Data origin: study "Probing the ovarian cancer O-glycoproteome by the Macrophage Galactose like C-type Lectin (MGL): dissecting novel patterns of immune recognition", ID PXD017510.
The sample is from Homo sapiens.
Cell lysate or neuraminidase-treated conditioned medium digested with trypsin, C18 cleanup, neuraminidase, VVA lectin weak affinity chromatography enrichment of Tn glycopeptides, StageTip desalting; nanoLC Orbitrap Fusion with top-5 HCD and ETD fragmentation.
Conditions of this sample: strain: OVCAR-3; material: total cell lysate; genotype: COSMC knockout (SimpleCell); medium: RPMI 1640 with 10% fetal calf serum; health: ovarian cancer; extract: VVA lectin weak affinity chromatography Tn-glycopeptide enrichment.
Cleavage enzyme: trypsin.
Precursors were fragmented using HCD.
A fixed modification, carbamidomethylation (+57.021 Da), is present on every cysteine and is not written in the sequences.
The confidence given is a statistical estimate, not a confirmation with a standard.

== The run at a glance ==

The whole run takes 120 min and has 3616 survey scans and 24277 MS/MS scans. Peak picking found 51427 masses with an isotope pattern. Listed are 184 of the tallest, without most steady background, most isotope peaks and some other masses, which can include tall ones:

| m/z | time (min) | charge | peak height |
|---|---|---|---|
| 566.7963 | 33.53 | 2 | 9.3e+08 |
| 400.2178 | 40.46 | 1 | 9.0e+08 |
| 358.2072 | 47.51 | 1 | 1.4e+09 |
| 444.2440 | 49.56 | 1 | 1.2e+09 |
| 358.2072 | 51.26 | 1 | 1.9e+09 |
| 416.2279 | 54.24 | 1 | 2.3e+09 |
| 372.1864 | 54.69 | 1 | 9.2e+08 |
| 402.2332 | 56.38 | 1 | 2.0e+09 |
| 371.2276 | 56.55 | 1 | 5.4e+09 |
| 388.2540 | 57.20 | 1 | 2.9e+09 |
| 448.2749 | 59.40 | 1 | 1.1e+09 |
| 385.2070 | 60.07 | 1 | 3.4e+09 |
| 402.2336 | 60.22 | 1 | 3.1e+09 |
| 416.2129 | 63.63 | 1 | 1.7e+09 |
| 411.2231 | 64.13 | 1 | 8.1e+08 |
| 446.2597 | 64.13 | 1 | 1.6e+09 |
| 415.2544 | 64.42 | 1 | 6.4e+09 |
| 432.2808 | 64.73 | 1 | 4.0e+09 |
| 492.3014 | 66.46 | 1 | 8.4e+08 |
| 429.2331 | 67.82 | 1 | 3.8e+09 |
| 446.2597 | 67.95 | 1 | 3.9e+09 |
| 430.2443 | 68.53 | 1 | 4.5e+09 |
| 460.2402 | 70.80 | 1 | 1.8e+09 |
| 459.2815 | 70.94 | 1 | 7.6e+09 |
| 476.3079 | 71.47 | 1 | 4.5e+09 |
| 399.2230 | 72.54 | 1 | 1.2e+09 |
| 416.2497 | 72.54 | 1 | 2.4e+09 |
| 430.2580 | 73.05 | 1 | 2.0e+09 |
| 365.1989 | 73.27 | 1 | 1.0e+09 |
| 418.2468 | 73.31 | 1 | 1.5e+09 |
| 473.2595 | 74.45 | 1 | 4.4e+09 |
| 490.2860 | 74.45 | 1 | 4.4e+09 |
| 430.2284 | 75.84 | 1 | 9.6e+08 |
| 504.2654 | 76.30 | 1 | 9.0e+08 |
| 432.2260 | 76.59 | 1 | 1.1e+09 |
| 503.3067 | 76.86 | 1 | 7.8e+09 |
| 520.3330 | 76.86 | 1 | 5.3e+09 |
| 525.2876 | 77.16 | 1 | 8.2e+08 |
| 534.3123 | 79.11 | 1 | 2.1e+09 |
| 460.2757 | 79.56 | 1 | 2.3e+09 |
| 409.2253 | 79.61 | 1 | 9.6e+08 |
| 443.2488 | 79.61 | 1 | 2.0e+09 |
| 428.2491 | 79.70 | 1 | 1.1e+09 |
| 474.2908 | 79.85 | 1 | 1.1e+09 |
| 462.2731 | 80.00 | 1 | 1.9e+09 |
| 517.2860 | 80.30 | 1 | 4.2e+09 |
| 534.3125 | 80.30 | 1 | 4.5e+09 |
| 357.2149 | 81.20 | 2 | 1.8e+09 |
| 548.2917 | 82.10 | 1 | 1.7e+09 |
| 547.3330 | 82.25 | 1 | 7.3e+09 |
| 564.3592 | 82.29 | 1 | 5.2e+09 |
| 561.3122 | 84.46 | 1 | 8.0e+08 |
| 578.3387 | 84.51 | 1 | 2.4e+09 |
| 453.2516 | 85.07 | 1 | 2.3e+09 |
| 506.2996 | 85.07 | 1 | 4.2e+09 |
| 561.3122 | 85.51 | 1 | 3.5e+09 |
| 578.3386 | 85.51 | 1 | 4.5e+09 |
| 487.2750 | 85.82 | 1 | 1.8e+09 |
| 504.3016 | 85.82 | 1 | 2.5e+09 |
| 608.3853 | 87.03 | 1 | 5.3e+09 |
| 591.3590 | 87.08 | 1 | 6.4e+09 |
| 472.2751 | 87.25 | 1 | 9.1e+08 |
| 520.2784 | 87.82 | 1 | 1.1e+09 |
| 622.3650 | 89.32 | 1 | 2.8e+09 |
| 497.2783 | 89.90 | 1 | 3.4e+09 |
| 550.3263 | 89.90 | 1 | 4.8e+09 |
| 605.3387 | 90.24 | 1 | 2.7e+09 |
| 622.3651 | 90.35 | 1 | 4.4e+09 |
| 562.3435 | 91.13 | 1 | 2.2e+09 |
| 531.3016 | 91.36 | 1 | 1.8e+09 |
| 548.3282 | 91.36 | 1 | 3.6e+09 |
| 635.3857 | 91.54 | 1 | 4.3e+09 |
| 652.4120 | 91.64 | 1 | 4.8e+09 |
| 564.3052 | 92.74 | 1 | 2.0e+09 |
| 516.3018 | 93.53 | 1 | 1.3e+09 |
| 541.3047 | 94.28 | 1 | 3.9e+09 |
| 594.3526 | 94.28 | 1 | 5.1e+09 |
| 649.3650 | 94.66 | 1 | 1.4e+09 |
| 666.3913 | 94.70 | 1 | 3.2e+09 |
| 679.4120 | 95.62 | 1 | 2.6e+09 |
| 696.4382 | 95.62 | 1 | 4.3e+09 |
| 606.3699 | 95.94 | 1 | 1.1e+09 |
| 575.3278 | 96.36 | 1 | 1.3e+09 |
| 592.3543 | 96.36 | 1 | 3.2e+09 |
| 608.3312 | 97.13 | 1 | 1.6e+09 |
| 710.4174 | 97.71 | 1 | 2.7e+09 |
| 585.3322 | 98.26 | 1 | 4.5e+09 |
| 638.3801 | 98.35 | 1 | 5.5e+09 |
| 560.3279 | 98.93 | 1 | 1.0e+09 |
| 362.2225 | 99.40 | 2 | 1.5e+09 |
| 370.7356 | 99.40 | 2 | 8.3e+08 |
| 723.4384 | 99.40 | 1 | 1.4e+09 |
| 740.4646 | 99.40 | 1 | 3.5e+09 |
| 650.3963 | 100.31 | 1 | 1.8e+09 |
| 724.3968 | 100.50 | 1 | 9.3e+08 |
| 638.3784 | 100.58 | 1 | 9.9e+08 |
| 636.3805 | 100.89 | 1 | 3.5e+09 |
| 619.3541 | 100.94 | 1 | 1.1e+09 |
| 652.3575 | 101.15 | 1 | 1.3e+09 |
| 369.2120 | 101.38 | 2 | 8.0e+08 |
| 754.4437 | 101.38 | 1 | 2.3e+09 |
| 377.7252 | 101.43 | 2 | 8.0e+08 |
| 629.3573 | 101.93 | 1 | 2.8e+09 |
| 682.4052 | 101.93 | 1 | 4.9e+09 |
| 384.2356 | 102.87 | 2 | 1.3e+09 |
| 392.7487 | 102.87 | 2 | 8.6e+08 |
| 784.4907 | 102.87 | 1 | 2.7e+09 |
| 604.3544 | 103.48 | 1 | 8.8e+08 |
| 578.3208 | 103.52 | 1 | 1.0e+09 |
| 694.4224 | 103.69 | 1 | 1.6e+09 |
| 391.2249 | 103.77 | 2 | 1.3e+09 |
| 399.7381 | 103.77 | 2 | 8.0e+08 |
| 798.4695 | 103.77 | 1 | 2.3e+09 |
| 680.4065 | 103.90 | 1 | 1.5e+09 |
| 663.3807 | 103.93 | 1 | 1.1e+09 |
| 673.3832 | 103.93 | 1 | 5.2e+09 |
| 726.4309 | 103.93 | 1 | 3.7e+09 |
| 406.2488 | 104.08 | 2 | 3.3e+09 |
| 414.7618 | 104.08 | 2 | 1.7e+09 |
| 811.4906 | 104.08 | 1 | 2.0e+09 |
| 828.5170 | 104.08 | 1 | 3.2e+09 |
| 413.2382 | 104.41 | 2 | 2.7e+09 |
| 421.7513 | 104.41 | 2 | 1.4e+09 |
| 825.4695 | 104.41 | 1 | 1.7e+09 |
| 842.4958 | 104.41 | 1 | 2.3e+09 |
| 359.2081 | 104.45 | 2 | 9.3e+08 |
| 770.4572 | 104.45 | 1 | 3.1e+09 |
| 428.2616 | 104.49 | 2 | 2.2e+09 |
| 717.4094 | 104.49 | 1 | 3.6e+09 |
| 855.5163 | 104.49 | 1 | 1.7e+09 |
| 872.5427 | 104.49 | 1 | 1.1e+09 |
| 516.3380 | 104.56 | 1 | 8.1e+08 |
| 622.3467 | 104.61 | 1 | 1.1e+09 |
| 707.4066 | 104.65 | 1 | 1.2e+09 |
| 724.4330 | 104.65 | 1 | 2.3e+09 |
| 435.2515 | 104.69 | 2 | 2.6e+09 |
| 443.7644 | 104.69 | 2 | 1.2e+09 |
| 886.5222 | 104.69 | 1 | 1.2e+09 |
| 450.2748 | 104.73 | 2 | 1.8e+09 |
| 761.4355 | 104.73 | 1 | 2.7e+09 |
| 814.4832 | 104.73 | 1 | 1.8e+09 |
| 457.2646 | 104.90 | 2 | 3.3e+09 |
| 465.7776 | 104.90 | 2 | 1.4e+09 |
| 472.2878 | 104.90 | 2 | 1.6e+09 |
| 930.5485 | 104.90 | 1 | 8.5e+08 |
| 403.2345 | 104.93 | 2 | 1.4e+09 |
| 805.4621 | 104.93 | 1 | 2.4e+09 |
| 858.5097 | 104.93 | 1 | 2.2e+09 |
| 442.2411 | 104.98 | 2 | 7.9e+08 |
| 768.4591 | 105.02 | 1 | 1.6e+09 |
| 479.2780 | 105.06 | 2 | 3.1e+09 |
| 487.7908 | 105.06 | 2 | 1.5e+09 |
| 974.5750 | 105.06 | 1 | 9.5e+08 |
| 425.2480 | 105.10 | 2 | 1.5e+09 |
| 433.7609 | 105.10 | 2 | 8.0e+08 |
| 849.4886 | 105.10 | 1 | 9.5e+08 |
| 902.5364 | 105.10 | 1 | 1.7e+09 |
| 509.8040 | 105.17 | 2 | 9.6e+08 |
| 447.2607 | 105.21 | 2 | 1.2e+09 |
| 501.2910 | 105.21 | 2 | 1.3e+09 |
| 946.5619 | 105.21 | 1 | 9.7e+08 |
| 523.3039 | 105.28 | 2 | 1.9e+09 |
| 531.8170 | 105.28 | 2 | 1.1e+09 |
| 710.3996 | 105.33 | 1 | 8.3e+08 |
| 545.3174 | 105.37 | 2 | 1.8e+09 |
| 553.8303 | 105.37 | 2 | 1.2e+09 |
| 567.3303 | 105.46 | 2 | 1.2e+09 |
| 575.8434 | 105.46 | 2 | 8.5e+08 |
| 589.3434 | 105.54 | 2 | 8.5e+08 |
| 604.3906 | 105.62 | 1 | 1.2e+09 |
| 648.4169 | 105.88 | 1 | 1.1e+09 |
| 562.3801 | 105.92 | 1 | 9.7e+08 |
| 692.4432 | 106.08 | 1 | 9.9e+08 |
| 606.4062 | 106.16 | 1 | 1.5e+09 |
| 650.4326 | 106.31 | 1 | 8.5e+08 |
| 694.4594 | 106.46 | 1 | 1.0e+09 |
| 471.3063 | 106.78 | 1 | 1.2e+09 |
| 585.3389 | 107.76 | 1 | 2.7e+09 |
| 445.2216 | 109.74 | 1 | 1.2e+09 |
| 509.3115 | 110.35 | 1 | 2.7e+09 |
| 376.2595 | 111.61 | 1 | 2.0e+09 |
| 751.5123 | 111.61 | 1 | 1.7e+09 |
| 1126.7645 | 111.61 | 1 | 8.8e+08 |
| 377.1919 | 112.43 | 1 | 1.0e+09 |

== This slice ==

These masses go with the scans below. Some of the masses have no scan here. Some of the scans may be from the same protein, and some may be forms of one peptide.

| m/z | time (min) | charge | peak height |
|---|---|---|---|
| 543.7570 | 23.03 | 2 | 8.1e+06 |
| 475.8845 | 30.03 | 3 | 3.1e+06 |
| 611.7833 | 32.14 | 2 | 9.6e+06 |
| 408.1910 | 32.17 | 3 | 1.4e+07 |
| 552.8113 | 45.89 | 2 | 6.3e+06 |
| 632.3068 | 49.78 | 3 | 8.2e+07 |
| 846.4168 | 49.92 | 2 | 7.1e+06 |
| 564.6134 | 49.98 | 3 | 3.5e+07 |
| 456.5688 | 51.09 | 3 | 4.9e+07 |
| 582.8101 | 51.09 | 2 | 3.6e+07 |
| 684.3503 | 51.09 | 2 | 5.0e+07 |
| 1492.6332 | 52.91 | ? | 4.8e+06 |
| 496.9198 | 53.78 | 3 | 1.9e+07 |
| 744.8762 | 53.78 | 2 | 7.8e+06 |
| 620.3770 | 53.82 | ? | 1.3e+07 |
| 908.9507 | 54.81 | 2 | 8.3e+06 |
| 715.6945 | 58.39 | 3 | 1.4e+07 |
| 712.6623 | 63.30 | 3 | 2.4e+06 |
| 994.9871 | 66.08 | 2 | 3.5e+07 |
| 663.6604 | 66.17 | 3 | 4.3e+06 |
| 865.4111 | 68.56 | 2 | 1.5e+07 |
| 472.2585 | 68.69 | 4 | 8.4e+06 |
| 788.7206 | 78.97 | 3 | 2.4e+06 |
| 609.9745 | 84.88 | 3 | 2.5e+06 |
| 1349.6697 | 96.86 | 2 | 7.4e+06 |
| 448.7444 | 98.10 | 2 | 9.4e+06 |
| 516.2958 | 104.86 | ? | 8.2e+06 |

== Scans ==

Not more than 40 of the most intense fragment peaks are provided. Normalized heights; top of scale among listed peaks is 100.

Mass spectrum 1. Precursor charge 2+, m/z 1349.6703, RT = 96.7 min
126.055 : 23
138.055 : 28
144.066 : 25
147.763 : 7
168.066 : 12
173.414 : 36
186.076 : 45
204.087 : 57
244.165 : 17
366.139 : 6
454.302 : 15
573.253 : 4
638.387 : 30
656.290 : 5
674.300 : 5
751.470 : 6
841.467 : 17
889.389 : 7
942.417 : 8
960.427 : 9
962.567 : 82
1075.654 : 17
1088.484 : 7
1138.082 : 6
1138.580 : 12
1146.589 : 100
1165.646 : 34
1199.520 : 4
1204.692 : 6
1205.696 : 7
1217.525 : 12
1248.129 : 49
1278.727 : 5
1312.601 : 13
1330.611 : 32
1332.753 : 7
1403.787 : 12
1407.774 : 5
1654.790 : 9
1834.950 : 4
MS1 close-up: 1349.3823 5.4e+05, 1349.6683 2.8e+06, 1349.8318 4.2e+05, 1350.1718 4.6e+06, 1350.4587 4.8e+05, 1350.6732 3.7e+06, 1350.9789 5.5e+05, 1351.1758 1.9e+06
Peptide: AGSIEDT[HexNAc]S[HexNAc]QAQELPNLPSPLPK, 30% / AGSIEDTSQAQELPN[HexNAc]LPS[HexNAc]PLPK, 5%
Same sequence; the site is what is uncertain.
Source protein: Podocalyxin-like protein 2 (PODXL2, Q9NZ53), if the peptide is right
Peak identities (first sequence): y9 = 962.567; y6 = 638.387; y2 = 244.165; y10 = 1075.654; y4 = 454.302; y13 = 1403.787; y12 = 1332.753; y11 M+1 = 1205.696; y11 = 1204.692; y7 = 751.470; b6 = 573.253

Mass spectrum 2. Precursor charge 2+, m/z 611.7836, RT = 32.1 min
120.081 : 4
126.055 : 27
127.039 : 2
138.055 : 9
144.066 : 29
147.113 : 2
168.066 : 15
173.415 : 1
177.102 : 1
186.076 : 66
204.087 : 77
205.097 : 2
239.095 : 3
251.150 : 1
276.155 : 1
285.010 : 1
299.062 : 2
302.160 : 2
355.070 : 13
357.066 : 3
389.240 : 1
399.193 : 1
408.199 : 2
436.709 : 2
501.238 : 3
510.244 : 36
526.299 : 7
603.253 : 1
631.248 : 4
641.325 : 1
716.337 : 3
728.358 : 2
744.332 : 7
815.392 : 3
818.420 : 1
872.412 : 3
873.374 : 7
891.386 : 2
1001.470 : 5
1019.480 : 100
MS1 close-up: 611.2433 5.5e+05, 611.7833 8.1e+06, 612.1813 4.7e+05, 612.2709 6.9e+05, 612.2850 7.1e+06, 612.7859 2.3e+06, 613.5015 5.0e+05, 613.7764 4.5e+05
Peptide: FGSSDHLEK with O-linked sugar of composition HexNAc1 (+203.079 Da) (unlocalised), 90%
Source protein: MANSC domain-containing protein 1 (MANSC1, Q9H8J5)
Peak identities: Y0 = 1019.480; HexNAc oxonium = 204.087; HexNAc-H2O oxonium = 186.076; Y0++ = 510.244; HexNAc fragment oxonium = 144.066; HexNAc-2H2O oxonium = 168.066; HexNAc fragment oxonium = 138.055; y4 = 526.299; b7 = 744.332; b8 = 873.374; b6 = 631.248; immonium F = 120.081; y8 = 872.412; y7 = 815.392; a7 = 716.337; y7++ = 408.199; b2 = 205.097; y6 = 728.358; y8++ = 436.709; y1 = 147.113; int(HL) = 251.150; a6 = 603.253; y7-H2O++ = 399.193; y2 = 276.155; a2 = 177.102; y3 = 389.240; y5 = 641.325

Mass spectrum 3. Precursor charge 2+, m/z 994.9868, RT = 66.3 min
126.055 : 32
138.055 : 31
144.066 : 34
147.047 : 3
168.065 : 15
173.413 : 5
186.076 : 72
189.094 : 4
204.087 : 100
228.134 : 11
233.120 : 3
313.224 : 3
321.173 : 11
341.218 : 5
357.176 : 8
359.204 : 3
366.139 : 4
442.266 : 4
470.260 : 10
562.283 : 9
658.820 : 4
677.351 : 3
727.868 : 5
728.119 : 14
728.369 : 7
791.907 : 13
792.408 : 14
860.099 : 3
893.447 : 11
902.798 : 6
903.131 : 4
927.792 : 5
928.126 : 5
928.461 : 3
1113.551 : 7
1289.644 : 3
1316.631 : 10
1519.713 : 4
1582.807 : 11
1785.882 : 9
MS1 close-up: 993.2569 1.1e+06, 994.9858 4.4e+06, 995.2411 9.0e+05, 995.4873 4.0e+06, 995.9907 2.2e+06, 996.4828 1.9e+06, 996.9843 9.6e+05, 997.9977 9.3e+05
Peptide: GAVIEPEQGT[HexNAc]ELPS[HexNAc]R, 30%
Source protein: Endoplasmic reticulum mannosyl-oligosaccharide 1,2-alpha-mannosidase (MAN1B1, Q9UKM7), if the peptide is right
Peak identities: b3 = 228.134; b5 = 470.260; y3 = 562.283; b4 = 341.218; a5 = 442.266; y10 = 1519.713; a4 = 313.224

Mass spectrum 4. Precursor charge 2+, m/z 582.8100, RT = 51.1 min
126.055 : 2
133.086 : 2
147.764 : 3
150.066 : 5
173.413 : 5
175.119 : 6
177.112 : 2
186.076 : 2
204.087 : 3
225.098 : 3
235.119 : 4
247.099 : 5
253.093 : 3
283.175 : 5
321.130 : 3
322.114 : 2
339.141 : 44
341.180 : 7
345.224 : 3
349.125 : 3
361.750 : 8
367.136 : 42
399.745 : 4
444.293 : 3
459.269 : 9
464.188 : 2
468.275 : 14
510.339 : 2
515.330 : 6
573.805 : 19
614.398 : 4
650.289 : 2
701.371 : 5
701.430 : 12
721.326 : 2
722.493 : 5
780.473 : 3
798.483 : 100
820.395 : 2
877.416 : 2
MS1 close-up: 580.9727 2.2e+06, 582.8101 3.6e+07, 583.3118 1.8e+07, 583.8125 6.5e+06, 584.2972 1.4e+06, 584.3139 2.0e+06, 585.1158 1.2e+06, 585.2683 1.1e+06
Peptide: GGDHPSVAVGIR, 99%
Source protein: Alpha-1,6-mannosyl-glycoprotein 2-beta-N-acetylglucosaminyltransferase (MGAT2, Q10469)
Peak identities: y8 = 798.483; a4 = 339.141; b4 = 367.136; prec-H2O++ = 573.805; y9++ = 468.275; y7 = 701.430; y9-H2O++ = 459.269; y5 = 515.330; y1 = 175.119; int(HP) = 235.119; y8++ = 399.745; y6 = 614.398; y3 = 345.224; int(DH-CO) = 225.098; y8-H2O = 780.473; b4-H2O = 349.125; int(DH) = 253.093; y4 = 444.293; b5 = 464.188; b9 = 820.395; b8 = 721.326; b10 = 877.416; b7 = 650.289

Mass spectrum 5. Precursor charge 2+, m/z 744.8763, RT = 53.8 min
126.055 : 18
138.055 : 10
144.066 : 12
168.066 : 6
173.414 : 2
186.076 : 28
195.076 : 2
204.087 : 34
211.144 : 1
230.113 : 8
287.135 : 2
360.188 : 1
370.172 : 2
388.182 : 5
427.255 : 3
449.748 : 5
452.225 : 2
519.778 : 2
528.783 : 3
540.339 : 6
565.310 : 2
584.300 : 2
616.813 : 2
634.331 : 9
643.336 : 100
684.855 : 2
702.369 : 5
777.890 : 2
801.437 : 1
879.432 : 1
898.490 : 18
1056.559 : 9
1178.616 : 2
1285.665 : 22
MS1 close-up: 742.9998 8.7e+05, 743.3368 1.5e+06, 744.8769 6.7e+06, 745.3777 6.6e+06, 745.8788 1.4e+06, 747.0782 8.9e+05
Peptide: TQGTPVHLNYR plus O-linked sugar of composition HexNAc1 (+203.079 Da), site not determined, 90%
Source protein: Endoplasmic reticulum mannosyl-oligosaccharide 1,2-alpha-mannosidase (MAN1B1, Q9UKM7)
Peak identities: Y0++ = 643.336; HexNAc oxonium = 204.087; HexNAc-H2O oxonium = 186.076; Y0 = 1285.665; y7 = 898.490; HexNAc fragment oxonium = 144.066; HexNAc fragment oxonium = 138.055; y9 = 1056.559; b2 = 230.113; HexNAc-2H2O oxonium = 168.066; y5 = 702.369; y7++ = 449.748; b4 = 388.182; y9++ = 528.783; b4-H2O = 370.172; y9-H2O++ = 519.778; b3 = 287.135; y3 = 452.225; y4 = 565.310; b6 = 584.300; y6 = 801.437; a4 = 360.188

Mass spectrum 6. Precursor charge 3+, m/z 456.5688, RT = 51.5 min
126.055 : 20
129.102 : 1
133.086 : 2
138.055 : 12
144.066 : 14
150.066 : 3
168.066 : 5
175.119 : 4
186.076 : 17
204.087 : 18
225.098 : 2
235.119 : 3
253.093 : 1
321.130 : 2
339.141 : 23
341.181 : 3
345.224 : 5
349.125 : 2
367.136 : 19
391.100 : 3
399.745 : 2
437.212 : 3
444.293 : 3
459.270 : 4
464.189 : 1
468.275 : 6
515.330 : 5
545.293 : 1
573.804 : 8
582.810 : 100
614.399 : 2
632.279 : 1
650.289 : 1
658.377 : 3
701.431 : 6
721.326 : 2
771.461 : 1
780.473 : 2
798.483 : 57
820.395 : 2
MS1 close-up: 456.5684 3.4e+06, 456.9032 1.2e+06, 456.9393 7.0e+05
Peptide: GGDHPS[Glycan:O-HexNAc1]VAVGIR, 90%
Source protein: Alpha-1,6-mannosyl-glycoprotein 2-beta-N-acetylglucosaminyltransferase (MGAT2, Q10469)
Peak identities: Y0++ = 582.810; y8 = 798.483; a4 = 339.141; b4 = 367.136; HexNAc oxonium = 204.087; HexNAc-H2O oxonium = 186.076; HexNAc fragment oxonium = 144.066; HexNAc fragment oxonium = 138.055; y7 = 701.431; y9++ = 468.275; y3 = 345.224; y5 = 515.330; HexNAc-2H2O oxonium = 168.066; y9-H2O++ = 459.270; y1 = 175.119; int(HP) = 235.119; y4 = 444.293; y8++ = 399.745; int(DH-CO) = 225.098; b8 = 721.326; y6 = 614.399; b9 = 820.395; b4-H2O = 349.125; y8-H2O = 780.473; b7 = 650.289; int(DH) = 253.093; y11-H2O++ = 545.293; b5 = 464.189; b7-H2O = 632.279

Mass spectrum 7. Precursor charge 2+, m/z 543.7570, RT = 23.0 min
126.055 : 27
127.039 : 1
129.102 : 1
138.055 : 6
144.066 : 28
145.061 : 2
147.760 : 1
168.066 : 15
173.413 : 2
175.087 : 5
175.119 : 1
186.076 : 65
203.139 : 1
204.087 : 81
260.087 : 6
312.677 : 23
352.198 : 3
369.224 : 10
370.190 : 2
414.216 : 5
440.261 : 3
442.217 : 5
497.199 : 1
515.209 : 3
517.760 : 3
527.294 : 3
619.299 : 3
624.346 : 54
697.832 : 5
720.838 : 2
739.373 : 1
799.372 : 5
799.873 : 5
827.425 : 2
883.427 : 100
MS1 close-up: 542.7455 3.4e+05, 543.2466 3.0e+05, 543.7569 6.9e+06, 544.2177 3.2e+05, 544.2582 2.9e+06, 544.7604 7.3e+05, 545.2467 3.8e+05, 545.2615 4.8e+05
Peptide: SGDPSAPPR with O-linked sugar of composition HexNAc1 (+203.079 Da) (unlocalised), 90%
Source protein: Solute carrier family 2, facilitated glucose transporter member 10 (SLC2A10, O95528)
Peak identities: Y0 = 883.427; HexNAc oxonium = 204.087; HexNAc-H2O oxonium = 186.076; y6 = 624.346; HexNAc fragment oxonium = 144.066; y6++ = 312.677; HexNAc-2H2O oxonium = 168.066; y3 = 369.224; HexNAc fragment oxonium = 138.055; b3 = 260.087; Y0++ = 442.217; y5 = 527.294; y4 = 440.261; b6 = 515.209; y3-NH3 = 352.198; y7++ = 370.190; b2 = 145.061; y7 = 739.373; b6-H2O = 497.199; y1 = 175.119

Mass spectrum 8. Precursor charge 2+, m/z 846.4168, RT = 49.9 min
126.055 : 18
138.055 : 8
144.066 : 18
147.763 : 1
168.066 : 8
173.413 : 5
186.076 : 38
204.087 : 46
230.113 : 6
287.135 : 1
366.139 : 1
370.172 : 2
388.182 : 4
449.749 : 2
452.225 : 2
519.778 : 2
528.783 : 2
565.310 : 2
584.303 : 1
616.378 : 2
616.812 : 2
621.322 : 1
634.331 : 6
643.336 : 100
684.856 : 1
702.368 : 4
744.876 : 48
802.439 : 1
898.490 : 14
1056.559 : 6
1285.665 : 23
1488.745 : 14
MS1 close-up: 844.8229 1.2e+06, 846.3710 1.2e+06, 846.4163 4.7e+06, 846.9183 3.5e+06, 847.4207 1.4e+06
Peptide: unknown

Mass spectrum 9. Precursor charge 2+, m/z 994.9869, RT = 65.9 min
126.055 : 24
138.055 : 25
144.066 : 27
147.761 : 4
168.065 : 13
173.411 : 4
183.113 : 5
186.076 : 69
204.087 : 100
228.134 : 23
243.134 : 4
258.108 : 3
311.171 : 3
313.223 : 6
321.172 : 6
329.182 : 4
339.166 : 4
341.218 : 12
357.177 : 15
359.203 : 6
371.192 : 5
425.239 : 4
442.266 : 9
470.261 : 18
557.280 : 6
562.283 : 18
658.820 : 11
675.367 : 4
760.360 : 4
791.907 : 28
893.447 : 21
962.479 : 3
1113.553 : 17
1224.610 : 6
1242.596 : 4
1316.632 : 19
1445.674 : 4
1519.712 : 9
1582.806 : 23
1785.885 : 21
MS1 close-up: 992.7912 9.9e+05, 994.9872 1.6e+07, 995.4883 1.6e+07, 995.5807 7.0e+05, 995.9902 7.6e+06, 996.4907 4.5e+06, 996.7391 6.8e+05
Peptide: no peptide assigned

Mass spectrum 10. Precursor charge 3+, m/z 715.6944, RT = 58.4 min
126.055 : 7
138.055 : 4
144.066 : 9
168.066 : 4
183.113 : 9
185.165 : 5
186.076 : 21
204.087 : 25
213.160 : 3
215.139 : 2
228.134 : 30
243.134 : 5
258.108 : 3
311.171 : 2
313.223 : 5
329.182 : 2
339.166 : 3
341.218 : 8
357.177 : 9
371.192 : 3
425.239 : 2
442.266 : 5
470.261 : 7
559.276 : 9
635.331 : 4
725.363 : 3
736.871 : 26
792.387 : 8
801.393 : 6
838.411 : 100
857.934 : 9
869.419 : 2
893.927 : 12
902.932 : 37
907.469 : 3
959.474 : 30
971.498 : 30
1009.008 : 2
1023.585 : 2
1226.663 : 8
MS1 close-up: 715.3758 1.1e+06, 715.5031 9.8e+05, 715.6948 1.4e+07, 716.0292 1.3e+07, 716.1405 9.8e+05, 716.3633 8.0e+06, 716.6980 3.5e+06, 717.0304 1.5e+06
Peptide: GAVIEPEQGT[HexNAc]ELPS[HexNAc]RR, 35%
Source protein: Endoplasmic reticulum mannosyl-oligosaccharide 1,2-alpha-mannosidase (MAN1B1, Q9UKM7), if the peptide is right
Peak identities: y11++ = 838.411; y12++ = 902.932; b3 = 228.134; y13++ = 959.474; y12-H2O++ = 893.927; b4 = 341.218; b5 = 470.261; a4 = 313.223; int(IE) = 243.134; a5 = 442.266; int(VI-CO) = 185.165; int(VI) = 213.160; y9++ = 725.363; int(EQ) = 258.108; y3++ = 311.171; y14++ = 1009.008; int(IE-CO) = 215.139

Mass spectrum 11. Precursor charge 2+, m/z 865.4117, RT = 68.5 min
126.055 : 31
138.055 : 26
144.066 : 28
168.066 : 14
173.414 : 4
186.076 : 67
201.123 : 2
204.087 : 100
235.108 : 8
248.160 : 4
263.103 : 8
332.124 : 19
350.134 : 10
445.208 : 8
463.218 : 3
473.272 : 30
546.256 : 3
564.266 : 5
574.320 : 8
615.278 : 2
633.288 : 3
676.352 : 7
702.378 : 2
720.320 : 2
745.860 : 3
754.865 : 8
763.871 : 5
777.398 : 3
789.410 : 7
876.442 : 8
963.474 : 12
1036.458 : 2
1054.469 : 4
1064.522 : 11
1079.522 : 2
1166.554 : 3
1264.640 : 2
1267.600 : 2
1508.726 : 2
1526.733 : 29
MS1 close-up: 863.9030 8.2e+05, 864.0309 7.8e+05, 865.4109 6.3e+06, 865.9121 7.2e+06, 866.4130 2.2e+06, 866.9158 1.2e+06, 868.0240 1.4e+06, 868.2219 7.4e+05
Peptide: DFSLTSSSQTPGATK, carrying O-linked sugar of composition HexNAc1 (+203.079 Da) at an undetermined site, 90%
Source protein: Podocalyxin-like protein 2 (PODXL2, Q9NZ53)
Peak identities: HexNAc oxonium = 204.087; HexNAc-H2O oxonium = 186.076; y5 = 473.272; Y0 = 1526.733; HexNAc fragment oxonium = 144.066; HexNAc fragment oxonium = 138.055; b3-H2O = 332.124; HexNAc-2H2O oxonium = 168.066; y10 = 963.474; y11 = 1064.522; b3 = 350.134; y9 = 876.442; b4-H2O = 445.208; y6 = 574.320; b2 = 263.103; a2 = 235.108; y8 = 789.410; Y0++ = 763.871; b5 = 564.266; b10 = 1054.469; y2 = 248.160; b5-H2O = 546.256; b4 = 463.218; b6-H2O = 633.288; y7 = 702.378; y13 = 1264.640; b7-H2O = 720.320; int(SL) = 201.123; b10-H2O = 1036.458

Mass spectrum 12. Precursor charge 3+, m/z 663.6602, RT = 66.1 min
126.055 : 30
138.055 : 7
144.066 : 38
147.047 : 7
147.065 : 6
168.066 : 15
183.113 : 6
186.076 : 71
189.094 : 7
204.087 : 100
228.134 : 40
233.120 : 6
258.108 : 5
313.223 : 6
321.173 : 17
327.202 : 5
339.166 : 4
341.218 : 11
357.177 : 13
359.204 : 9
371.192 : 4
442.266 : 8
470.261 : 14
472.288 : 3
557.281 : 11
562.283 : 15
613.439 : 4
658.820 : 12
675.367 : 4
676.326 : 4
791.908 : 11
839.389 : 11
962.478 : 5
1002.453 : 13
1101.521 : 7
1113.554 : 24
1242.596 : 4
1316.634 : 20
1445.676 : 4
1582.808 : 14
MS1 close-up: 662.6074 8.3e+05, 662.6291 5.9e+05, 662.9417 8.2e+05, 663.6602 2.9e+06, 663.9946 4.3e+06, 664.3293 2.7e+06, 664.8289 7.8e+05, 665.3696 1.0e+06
Peptide: unidentified

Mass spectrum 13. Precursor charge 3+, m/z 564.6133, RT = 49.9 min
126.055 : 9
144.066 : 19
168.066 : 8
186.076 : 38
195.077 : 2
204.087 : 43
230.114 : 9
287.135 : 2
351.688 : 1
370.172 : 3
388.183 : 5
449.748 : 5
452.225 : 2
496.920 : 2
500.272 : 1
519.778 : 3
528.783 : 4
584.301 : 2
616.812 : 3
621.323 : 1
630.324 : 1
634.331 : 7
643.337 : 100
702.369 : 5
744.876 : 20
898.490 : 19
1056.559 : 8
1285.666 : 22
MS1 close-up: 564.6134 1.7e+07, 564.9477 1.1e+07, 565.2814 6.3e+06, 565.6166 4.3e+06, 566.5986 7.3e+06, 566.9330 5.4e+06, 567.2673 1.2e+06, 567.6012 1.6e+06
Peptide: no reliable match

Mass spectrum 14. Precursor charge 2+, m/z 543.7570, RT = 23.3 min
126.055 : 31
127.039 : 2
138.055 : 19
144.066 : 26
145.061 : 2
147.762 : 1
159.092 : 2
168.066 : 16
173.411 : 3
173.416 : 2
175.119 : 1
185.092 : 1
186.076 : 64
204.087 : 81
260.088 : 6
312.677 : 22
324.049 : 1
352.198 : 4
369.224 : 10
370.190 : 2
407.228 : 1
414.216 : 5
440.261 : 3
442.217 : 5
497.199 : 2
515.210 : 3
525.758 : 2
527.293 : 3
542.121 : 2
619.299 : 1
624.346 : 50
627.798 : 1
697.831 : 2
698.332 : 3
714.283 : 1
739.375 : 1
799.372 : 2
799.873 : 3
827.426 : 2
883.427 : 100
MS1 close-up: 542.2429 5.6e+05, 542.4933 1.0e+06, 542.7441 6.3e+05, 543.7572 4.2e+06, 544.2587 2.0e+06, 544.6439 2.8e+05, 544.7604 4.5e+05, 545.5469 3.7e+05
Peptide: SGDPSAPPR and O-linked sugar of composition HexNAc1 (+203.079 Da), position not fixed by the fragments, 90%
Source protein: Solute carrier family 2, facilitated glucose transporter member 10 (SLC2A10, O95528)
Peak identities: Y0 = 883.427; HexNAc oxonium = 204.087; HexNAc-H2O oxonium = 186.076; y6 = 624.346; HexNAc fragment oxonium = 144.066; y6++ = 312.677; HexNAc fragment oxonium = 138.055; HexNAc-2H2O oxonium = 168.066; y3 = 369.224; b3 = 260.088; Y0++ = 442.217; y3-NH3 = 352.198; y5 = 527.293; y4 = 440.261; b6 = 515.210; y7++ = 370.190; b2 = 145.061; b6-H2O = 497.199; int(PS) = 185.092; y7 = 739.375; y1 = 175.119

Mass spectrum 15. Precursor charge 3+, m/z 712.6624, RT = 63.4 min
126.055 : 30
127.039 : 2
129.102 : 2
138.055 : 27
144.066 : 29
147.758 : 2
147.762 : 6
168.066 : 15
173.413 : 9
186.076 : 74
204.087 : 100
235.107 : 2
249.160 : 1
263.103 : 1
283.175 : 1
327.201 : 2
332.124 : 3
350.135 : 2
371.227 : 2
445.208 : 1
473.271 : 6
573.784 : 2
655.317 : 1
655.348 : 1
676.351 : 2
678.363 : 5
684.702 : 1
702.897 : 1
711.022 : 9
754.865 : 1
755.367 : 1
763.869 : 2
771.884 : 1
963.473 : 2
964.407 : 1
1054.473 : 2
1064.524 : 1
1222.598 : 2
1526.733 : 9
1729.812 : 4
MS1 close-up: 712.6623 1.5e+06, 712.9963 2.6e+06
Peptide: not identified

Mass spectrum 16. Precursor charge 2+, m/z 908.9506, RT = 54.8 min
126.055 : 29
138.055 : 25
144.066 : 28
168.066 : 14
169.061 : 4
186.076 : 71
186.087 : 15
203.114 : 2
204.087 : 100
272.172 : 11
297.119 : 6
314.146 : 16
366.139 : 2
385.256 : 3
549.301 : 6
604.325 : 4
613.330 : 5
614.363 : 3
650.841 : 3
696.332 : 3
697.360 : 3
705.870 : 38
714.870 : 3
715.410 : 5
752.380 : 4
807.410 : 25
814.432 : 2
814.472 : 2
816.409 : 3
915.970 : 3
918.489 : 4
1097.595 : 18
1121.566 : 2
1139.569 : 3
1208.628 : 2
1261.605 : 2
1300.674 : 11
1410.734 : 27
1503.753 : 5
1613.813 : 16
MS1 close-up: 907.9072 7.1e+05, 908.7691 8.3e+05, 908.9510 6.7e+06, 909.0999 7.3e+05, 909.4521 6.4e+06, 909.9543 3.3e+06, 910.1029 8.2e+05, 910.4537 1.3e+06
Peptide: GQQPADVT[HexNAc]GT[HexNAc]ALPR, 40%
Source protein: Macrophage colony-stimulating factor 1 (CSF1, P09603), if the peptide is right
Peak identities: y12-H2O++ = 807.410; y12-H2O = 1613.813; b3 = 314.146; b2 = 186.087; y2 = 272.172; b3-NH3 = 297.119; y11 = 1503.753; b2-NH3 = 169.061; y11++ = 752.380; b7 = 696.332; y3 = 385.256; y12++ = 816.409; y7 = 1121.566

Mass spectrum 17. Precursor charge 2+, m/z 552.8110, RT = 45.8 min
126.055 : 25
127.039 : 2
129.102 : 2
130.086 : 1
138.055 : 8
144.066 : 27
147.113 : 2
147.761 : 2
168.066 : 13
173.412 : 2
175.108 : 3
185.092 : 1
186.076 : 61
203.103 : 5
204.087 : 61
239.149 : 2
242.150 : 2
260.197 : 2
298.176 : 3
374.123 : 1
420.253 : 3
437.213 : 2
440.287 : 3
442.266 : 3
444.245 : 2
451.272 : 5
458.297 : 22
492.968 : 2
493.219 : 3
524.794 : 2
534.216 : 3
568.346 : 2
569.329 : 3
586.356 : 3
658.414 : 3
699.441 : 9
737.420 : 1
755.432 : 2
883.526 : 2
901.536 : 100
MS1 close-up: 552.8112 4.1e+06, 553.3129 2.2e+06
Peptide: TTLQPTLK with O-linked sugar of composition HexNAc1 (+203.079 Da); the site is not settled, 90%
Source protein: Mucin-15 (MUC15, Q8N387)
Peak identities: Y0 = 901.536; HexNAc-H2O oxonium = 186.076; HexNAc oxonium = 204.087; HexNAc fragment oxonium = 144.066; y4 = 458.297; HexNAc-2H2O oxonium = 168.066; y6 = 699.441; HexNAc fragment oxonium = 138.055; Y0++ = 451.272; b2 = 203.103; b3-H2O = 298.176; y5-NH3 = 569.329; y5 = 586.356; y4-H2O = 440.287; a2 = 175.108; b4 = 444.245; int(LQ) = 242.150; y1-H2O = 129.102; y2 = 260.197; b7 = 755.432; y1 = 147.113; y5-H2O = 568.346; y1-NH3 = 130.086; b2-H2O = 185.092; b7-H2O = 737.420

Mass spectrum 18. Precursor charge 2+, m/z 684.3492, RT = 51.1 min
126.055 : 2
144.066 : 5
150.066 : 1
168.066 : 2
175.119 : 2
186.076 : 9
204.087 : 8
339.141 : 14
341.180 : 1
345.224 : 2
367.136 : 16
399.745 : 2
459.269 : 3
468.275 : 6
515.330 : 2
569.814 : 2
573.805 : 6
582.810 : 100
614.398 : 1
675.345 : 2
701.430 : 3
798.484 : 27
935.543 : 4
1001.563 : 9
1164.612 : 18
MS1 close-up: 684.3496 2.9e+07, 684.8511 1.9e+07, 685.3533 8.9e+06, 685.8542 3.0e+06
Peptide: none found

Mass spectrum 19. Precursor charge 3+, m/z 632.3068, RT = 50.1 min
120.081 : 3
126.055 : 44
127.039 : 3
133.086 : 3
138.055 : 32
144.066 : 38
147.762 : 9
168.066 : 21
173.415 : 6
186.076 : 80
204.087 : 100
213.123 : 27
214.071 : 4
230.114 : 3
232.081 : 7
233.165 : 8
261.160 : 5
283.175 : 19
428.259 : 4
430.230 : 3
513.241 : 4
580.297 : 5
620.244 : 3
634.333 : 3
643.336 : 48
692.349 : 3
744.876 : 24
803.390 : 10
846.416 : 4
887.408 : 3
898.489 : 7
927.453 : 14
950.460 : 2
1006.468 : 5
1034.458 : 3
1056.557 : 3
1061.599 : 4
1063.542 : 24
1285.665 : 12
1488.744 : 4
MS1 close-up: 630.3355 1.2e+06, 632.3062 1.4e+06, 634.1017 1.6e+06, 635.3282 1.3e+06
Peptide: not identified

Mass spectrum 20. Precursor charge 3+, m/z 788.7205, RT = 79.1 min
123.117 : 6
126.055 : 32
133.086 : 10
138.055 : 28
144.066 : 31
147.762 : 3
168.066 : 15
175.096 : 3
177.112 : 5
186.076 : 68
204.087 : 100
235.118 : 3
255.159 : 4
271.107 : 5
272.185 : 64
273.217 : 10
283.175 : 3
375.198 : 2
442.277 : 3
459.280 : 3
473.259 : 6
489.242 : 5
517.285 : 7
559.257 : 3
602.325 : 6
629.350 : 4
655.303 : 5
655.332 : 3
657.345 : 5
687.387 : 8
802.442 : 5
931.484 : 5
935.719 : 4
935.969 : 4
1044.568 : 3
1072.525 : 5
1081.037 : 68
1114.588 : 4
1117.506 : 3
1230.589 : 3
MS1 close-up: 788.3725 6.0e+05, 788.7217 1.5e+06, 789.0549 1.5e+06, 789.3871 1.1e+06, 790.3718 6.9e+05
Peptide: no reliable match

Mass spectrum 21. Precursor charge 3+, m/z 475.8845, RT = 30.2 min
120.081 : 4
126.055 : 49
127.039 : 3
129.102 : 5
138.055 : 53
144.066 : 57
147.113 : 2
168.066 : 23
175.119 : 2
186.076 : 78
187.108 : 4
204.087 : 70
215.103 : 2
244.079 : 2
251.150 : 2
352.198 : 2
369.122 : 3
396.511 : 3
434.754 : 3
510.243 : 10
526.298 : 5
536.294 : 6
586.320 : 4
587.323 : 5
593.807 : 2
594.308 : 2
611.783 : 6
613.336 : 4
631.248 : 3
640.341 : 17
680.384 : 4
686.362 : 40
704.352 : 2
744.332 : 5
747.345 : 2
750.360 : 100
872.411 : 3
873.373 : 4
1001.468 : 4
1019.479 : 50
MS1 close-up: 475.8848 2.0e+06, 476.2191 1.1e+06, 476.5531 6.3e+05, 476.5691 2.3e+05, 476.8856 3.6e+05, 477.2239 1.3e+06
Peptide: FGSSDHLEK, carrying O-linked sugar of composition HexNAc2 (+406.159 Da) at an undetermined site, 90%
Source protein: MANSC domain-containing protein 1 (MANSC1, Q9H8J5)
Peak identities: HexNAc-H2O oxonium = 186.076; HexNAc oxonium = 204.087; HexNAc fragment oxonium = 144.066; HexNAc fragment oxonium = 138.055; Y0 = 1019.479; HexNAc-2H2O oxonium = 168.066; Y0++ = 510.243; Y1++ = 611.783; y4 = 526.298; y1-H2O = 129.102; b7 = 744.332; immonium F = 120.081; b8 = 873.373; b6 = 631.248; y8 = 872.411; y1 = 147.113; int(HL) = 251.150

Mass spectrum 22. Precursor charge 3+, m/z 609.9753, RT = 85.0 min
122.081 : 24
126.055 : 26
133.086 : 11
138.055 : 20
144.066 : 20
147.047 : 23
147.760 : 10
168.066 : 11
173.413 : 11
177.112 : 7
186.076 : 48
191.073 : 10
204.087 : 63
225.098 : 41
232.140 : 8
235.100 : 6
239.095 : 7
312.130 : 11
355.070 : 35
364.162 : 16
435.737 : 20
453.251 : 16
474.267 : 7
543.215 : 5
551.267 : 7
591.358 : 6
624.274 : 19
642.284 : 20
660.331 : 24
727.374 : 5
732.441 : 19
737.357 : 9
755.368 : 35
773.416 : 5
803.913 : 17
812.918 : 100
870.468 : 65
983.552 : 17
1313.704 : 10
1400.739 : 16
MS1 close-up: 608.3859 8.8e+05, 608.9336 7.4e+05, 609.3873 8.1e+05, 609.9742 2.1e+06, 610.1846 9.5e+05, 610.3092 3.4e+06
Peptide: SHSSGSVLPLGELEGR with O-linked sugar of composition HexNAc1 (+203.079 Da); the site is not settled, 90%
Source protein: Macrophage colony-stimulating factor 1 (CSF1, P09603)
Peak identities: Y0++ = 812.918; y8 = 870.468; HexNAc oxonium = 204.087; HexNAc-H2O oxonium = 186.076; b2 = 225.098; b8 = 755.368; y6 = 660.331; y8++ = 435.737; HexNAc fragment oxonium = 138.055; b7 = 642.284; HexNAc fragment oxonium = 144.066; b7-H2O = 624.274; y9 = 983.552; y14 = 1400.739; b3 = 312.130; HexNAc-2H2O oxonium = 168.066; y13 = 1313.704; b8-H2O = 737.357; y2 = 232.140; y4 = 474.267; y7 = 773.416; b6 = 543.215; a8 = 727.374

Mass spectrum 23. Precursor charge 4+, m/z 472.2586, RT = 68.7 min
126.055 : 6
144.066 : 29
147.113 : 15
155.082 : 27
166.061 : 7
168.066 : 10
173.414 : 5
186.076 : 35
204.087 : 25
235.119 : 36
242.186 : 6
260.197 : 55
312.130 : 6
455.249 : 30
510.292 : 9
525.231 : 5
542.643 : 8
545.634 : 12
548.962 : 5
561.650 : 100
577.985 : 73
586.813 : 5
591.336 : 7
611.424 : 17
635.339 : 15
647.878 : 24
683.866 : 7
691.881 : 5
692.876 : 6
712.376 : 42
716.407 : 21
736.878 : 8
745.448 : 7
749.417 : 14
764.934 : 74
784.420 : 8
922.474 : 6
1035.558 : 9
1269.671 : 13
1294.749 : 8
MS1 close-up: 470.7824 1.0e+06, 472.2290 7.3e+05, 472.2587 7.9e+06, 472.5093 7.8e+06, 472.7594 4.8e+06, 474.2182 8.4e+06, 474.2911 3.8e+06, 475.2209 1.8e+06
Peptide: unidentified

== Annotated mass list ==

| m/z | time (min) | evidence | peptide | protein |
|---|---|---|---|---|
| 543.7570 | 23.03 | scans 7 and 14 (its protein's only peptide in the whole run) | SGDPSAPPR and O-linked sugar of composition HexNAc1 (+203.079 Da), position not fixed by the fragments | SLC2A10 (rests on one peptide) |
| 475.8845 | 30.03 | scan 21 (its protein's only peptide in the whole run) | FGSSDHLEK with O-linked sugar of composition HexNAc2 (+406.159 Da) (unlocalised) | MANSC1 (rests on one peptide) |
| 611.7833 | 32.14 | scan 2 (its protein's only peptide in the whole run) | FGSSDHLEK plus O-linked sugar of composition HexNAc1 (+203.079 Da), site not determined | MANSC1 (rests on one peptide) |
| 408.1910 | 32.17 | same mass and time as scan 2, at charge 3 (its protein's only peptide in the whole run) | FGSSDHLEK with O-linked sugar of composition HexNAc1 (+203.079 Da); the site is not settled | MANSC1 (rests on one peptide) |
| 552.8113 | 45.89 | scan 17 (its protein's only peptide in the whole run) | TTLQPTLK plus O-linked sugar of composition HexNAc1 (+203.079 Da), site not determined | MUC15 (rests on one peptide) |
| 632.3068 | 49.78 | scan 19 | no label | - |
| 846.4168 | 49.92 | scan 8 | no label | - |
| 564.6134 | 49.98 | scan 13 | no label | - |
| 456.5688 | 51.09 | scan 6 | GGDHPS[Glycan:O-HexNAc1]VAVGIR | MGAT2 |
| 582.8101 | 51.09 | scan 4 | GGDHPSVAVGIR | MGAT2 |
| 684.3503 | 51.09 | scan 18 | no label | - |
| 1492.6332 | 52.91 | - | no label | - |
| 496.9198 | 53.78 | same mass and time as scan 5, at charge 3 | TQGTPVHLNYR with O-linked sugar of composition HexNAc1 (+203.079 Da) (unlocalised) | MAN1B1 |
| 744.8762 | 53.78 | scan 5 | TQGTPVHLNYR with O-linked sugar of composition HexNAc1 (+203.079 Da); the site is not settled | MAN1B1 |
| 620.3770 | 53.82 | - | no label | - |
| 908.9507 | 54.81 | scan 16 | GQQPADVT[HexNAc]GT[HexNAc]ALPR (only a guess) | CSF1, if the peptide is right |
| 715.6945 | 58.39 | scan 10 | GAVIEPEQGT[HexNAc]ELPS[HexNAc]RR (only a guess) | MAN1B1, if the peptide is right |
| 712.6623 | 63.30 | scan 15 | no label | - |
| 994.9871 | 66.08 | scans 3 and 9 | GAVIEPEQGT[HexNAc]ELPS[HexNAc]R (only a guess) | MAN1B1, if the peptide is right |
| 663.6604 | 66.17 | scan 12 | no label | - |
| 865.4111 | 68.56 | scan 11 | DFSLTSSSQTPGATK, carrying O-linked sugar of composition HexNAc1 (+203.079 Da) at an undetermined site | PODXL2 |
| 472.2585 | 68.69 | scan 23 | no label | - |
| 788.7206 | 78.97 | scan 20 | no label | - |
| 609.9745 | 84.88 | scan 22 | SHSSGSVLPLGELEGR and O-linked sugar of composition HexNAc1 (+203.079 Da), position not fixed by the fragments | CSF1 |
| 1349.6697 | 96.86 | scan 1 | AGSIEDT[HexNAc]S[HexNAc]QAQELPNLPSPLPK (only a guess) | PODXL2, if the peptide is right |
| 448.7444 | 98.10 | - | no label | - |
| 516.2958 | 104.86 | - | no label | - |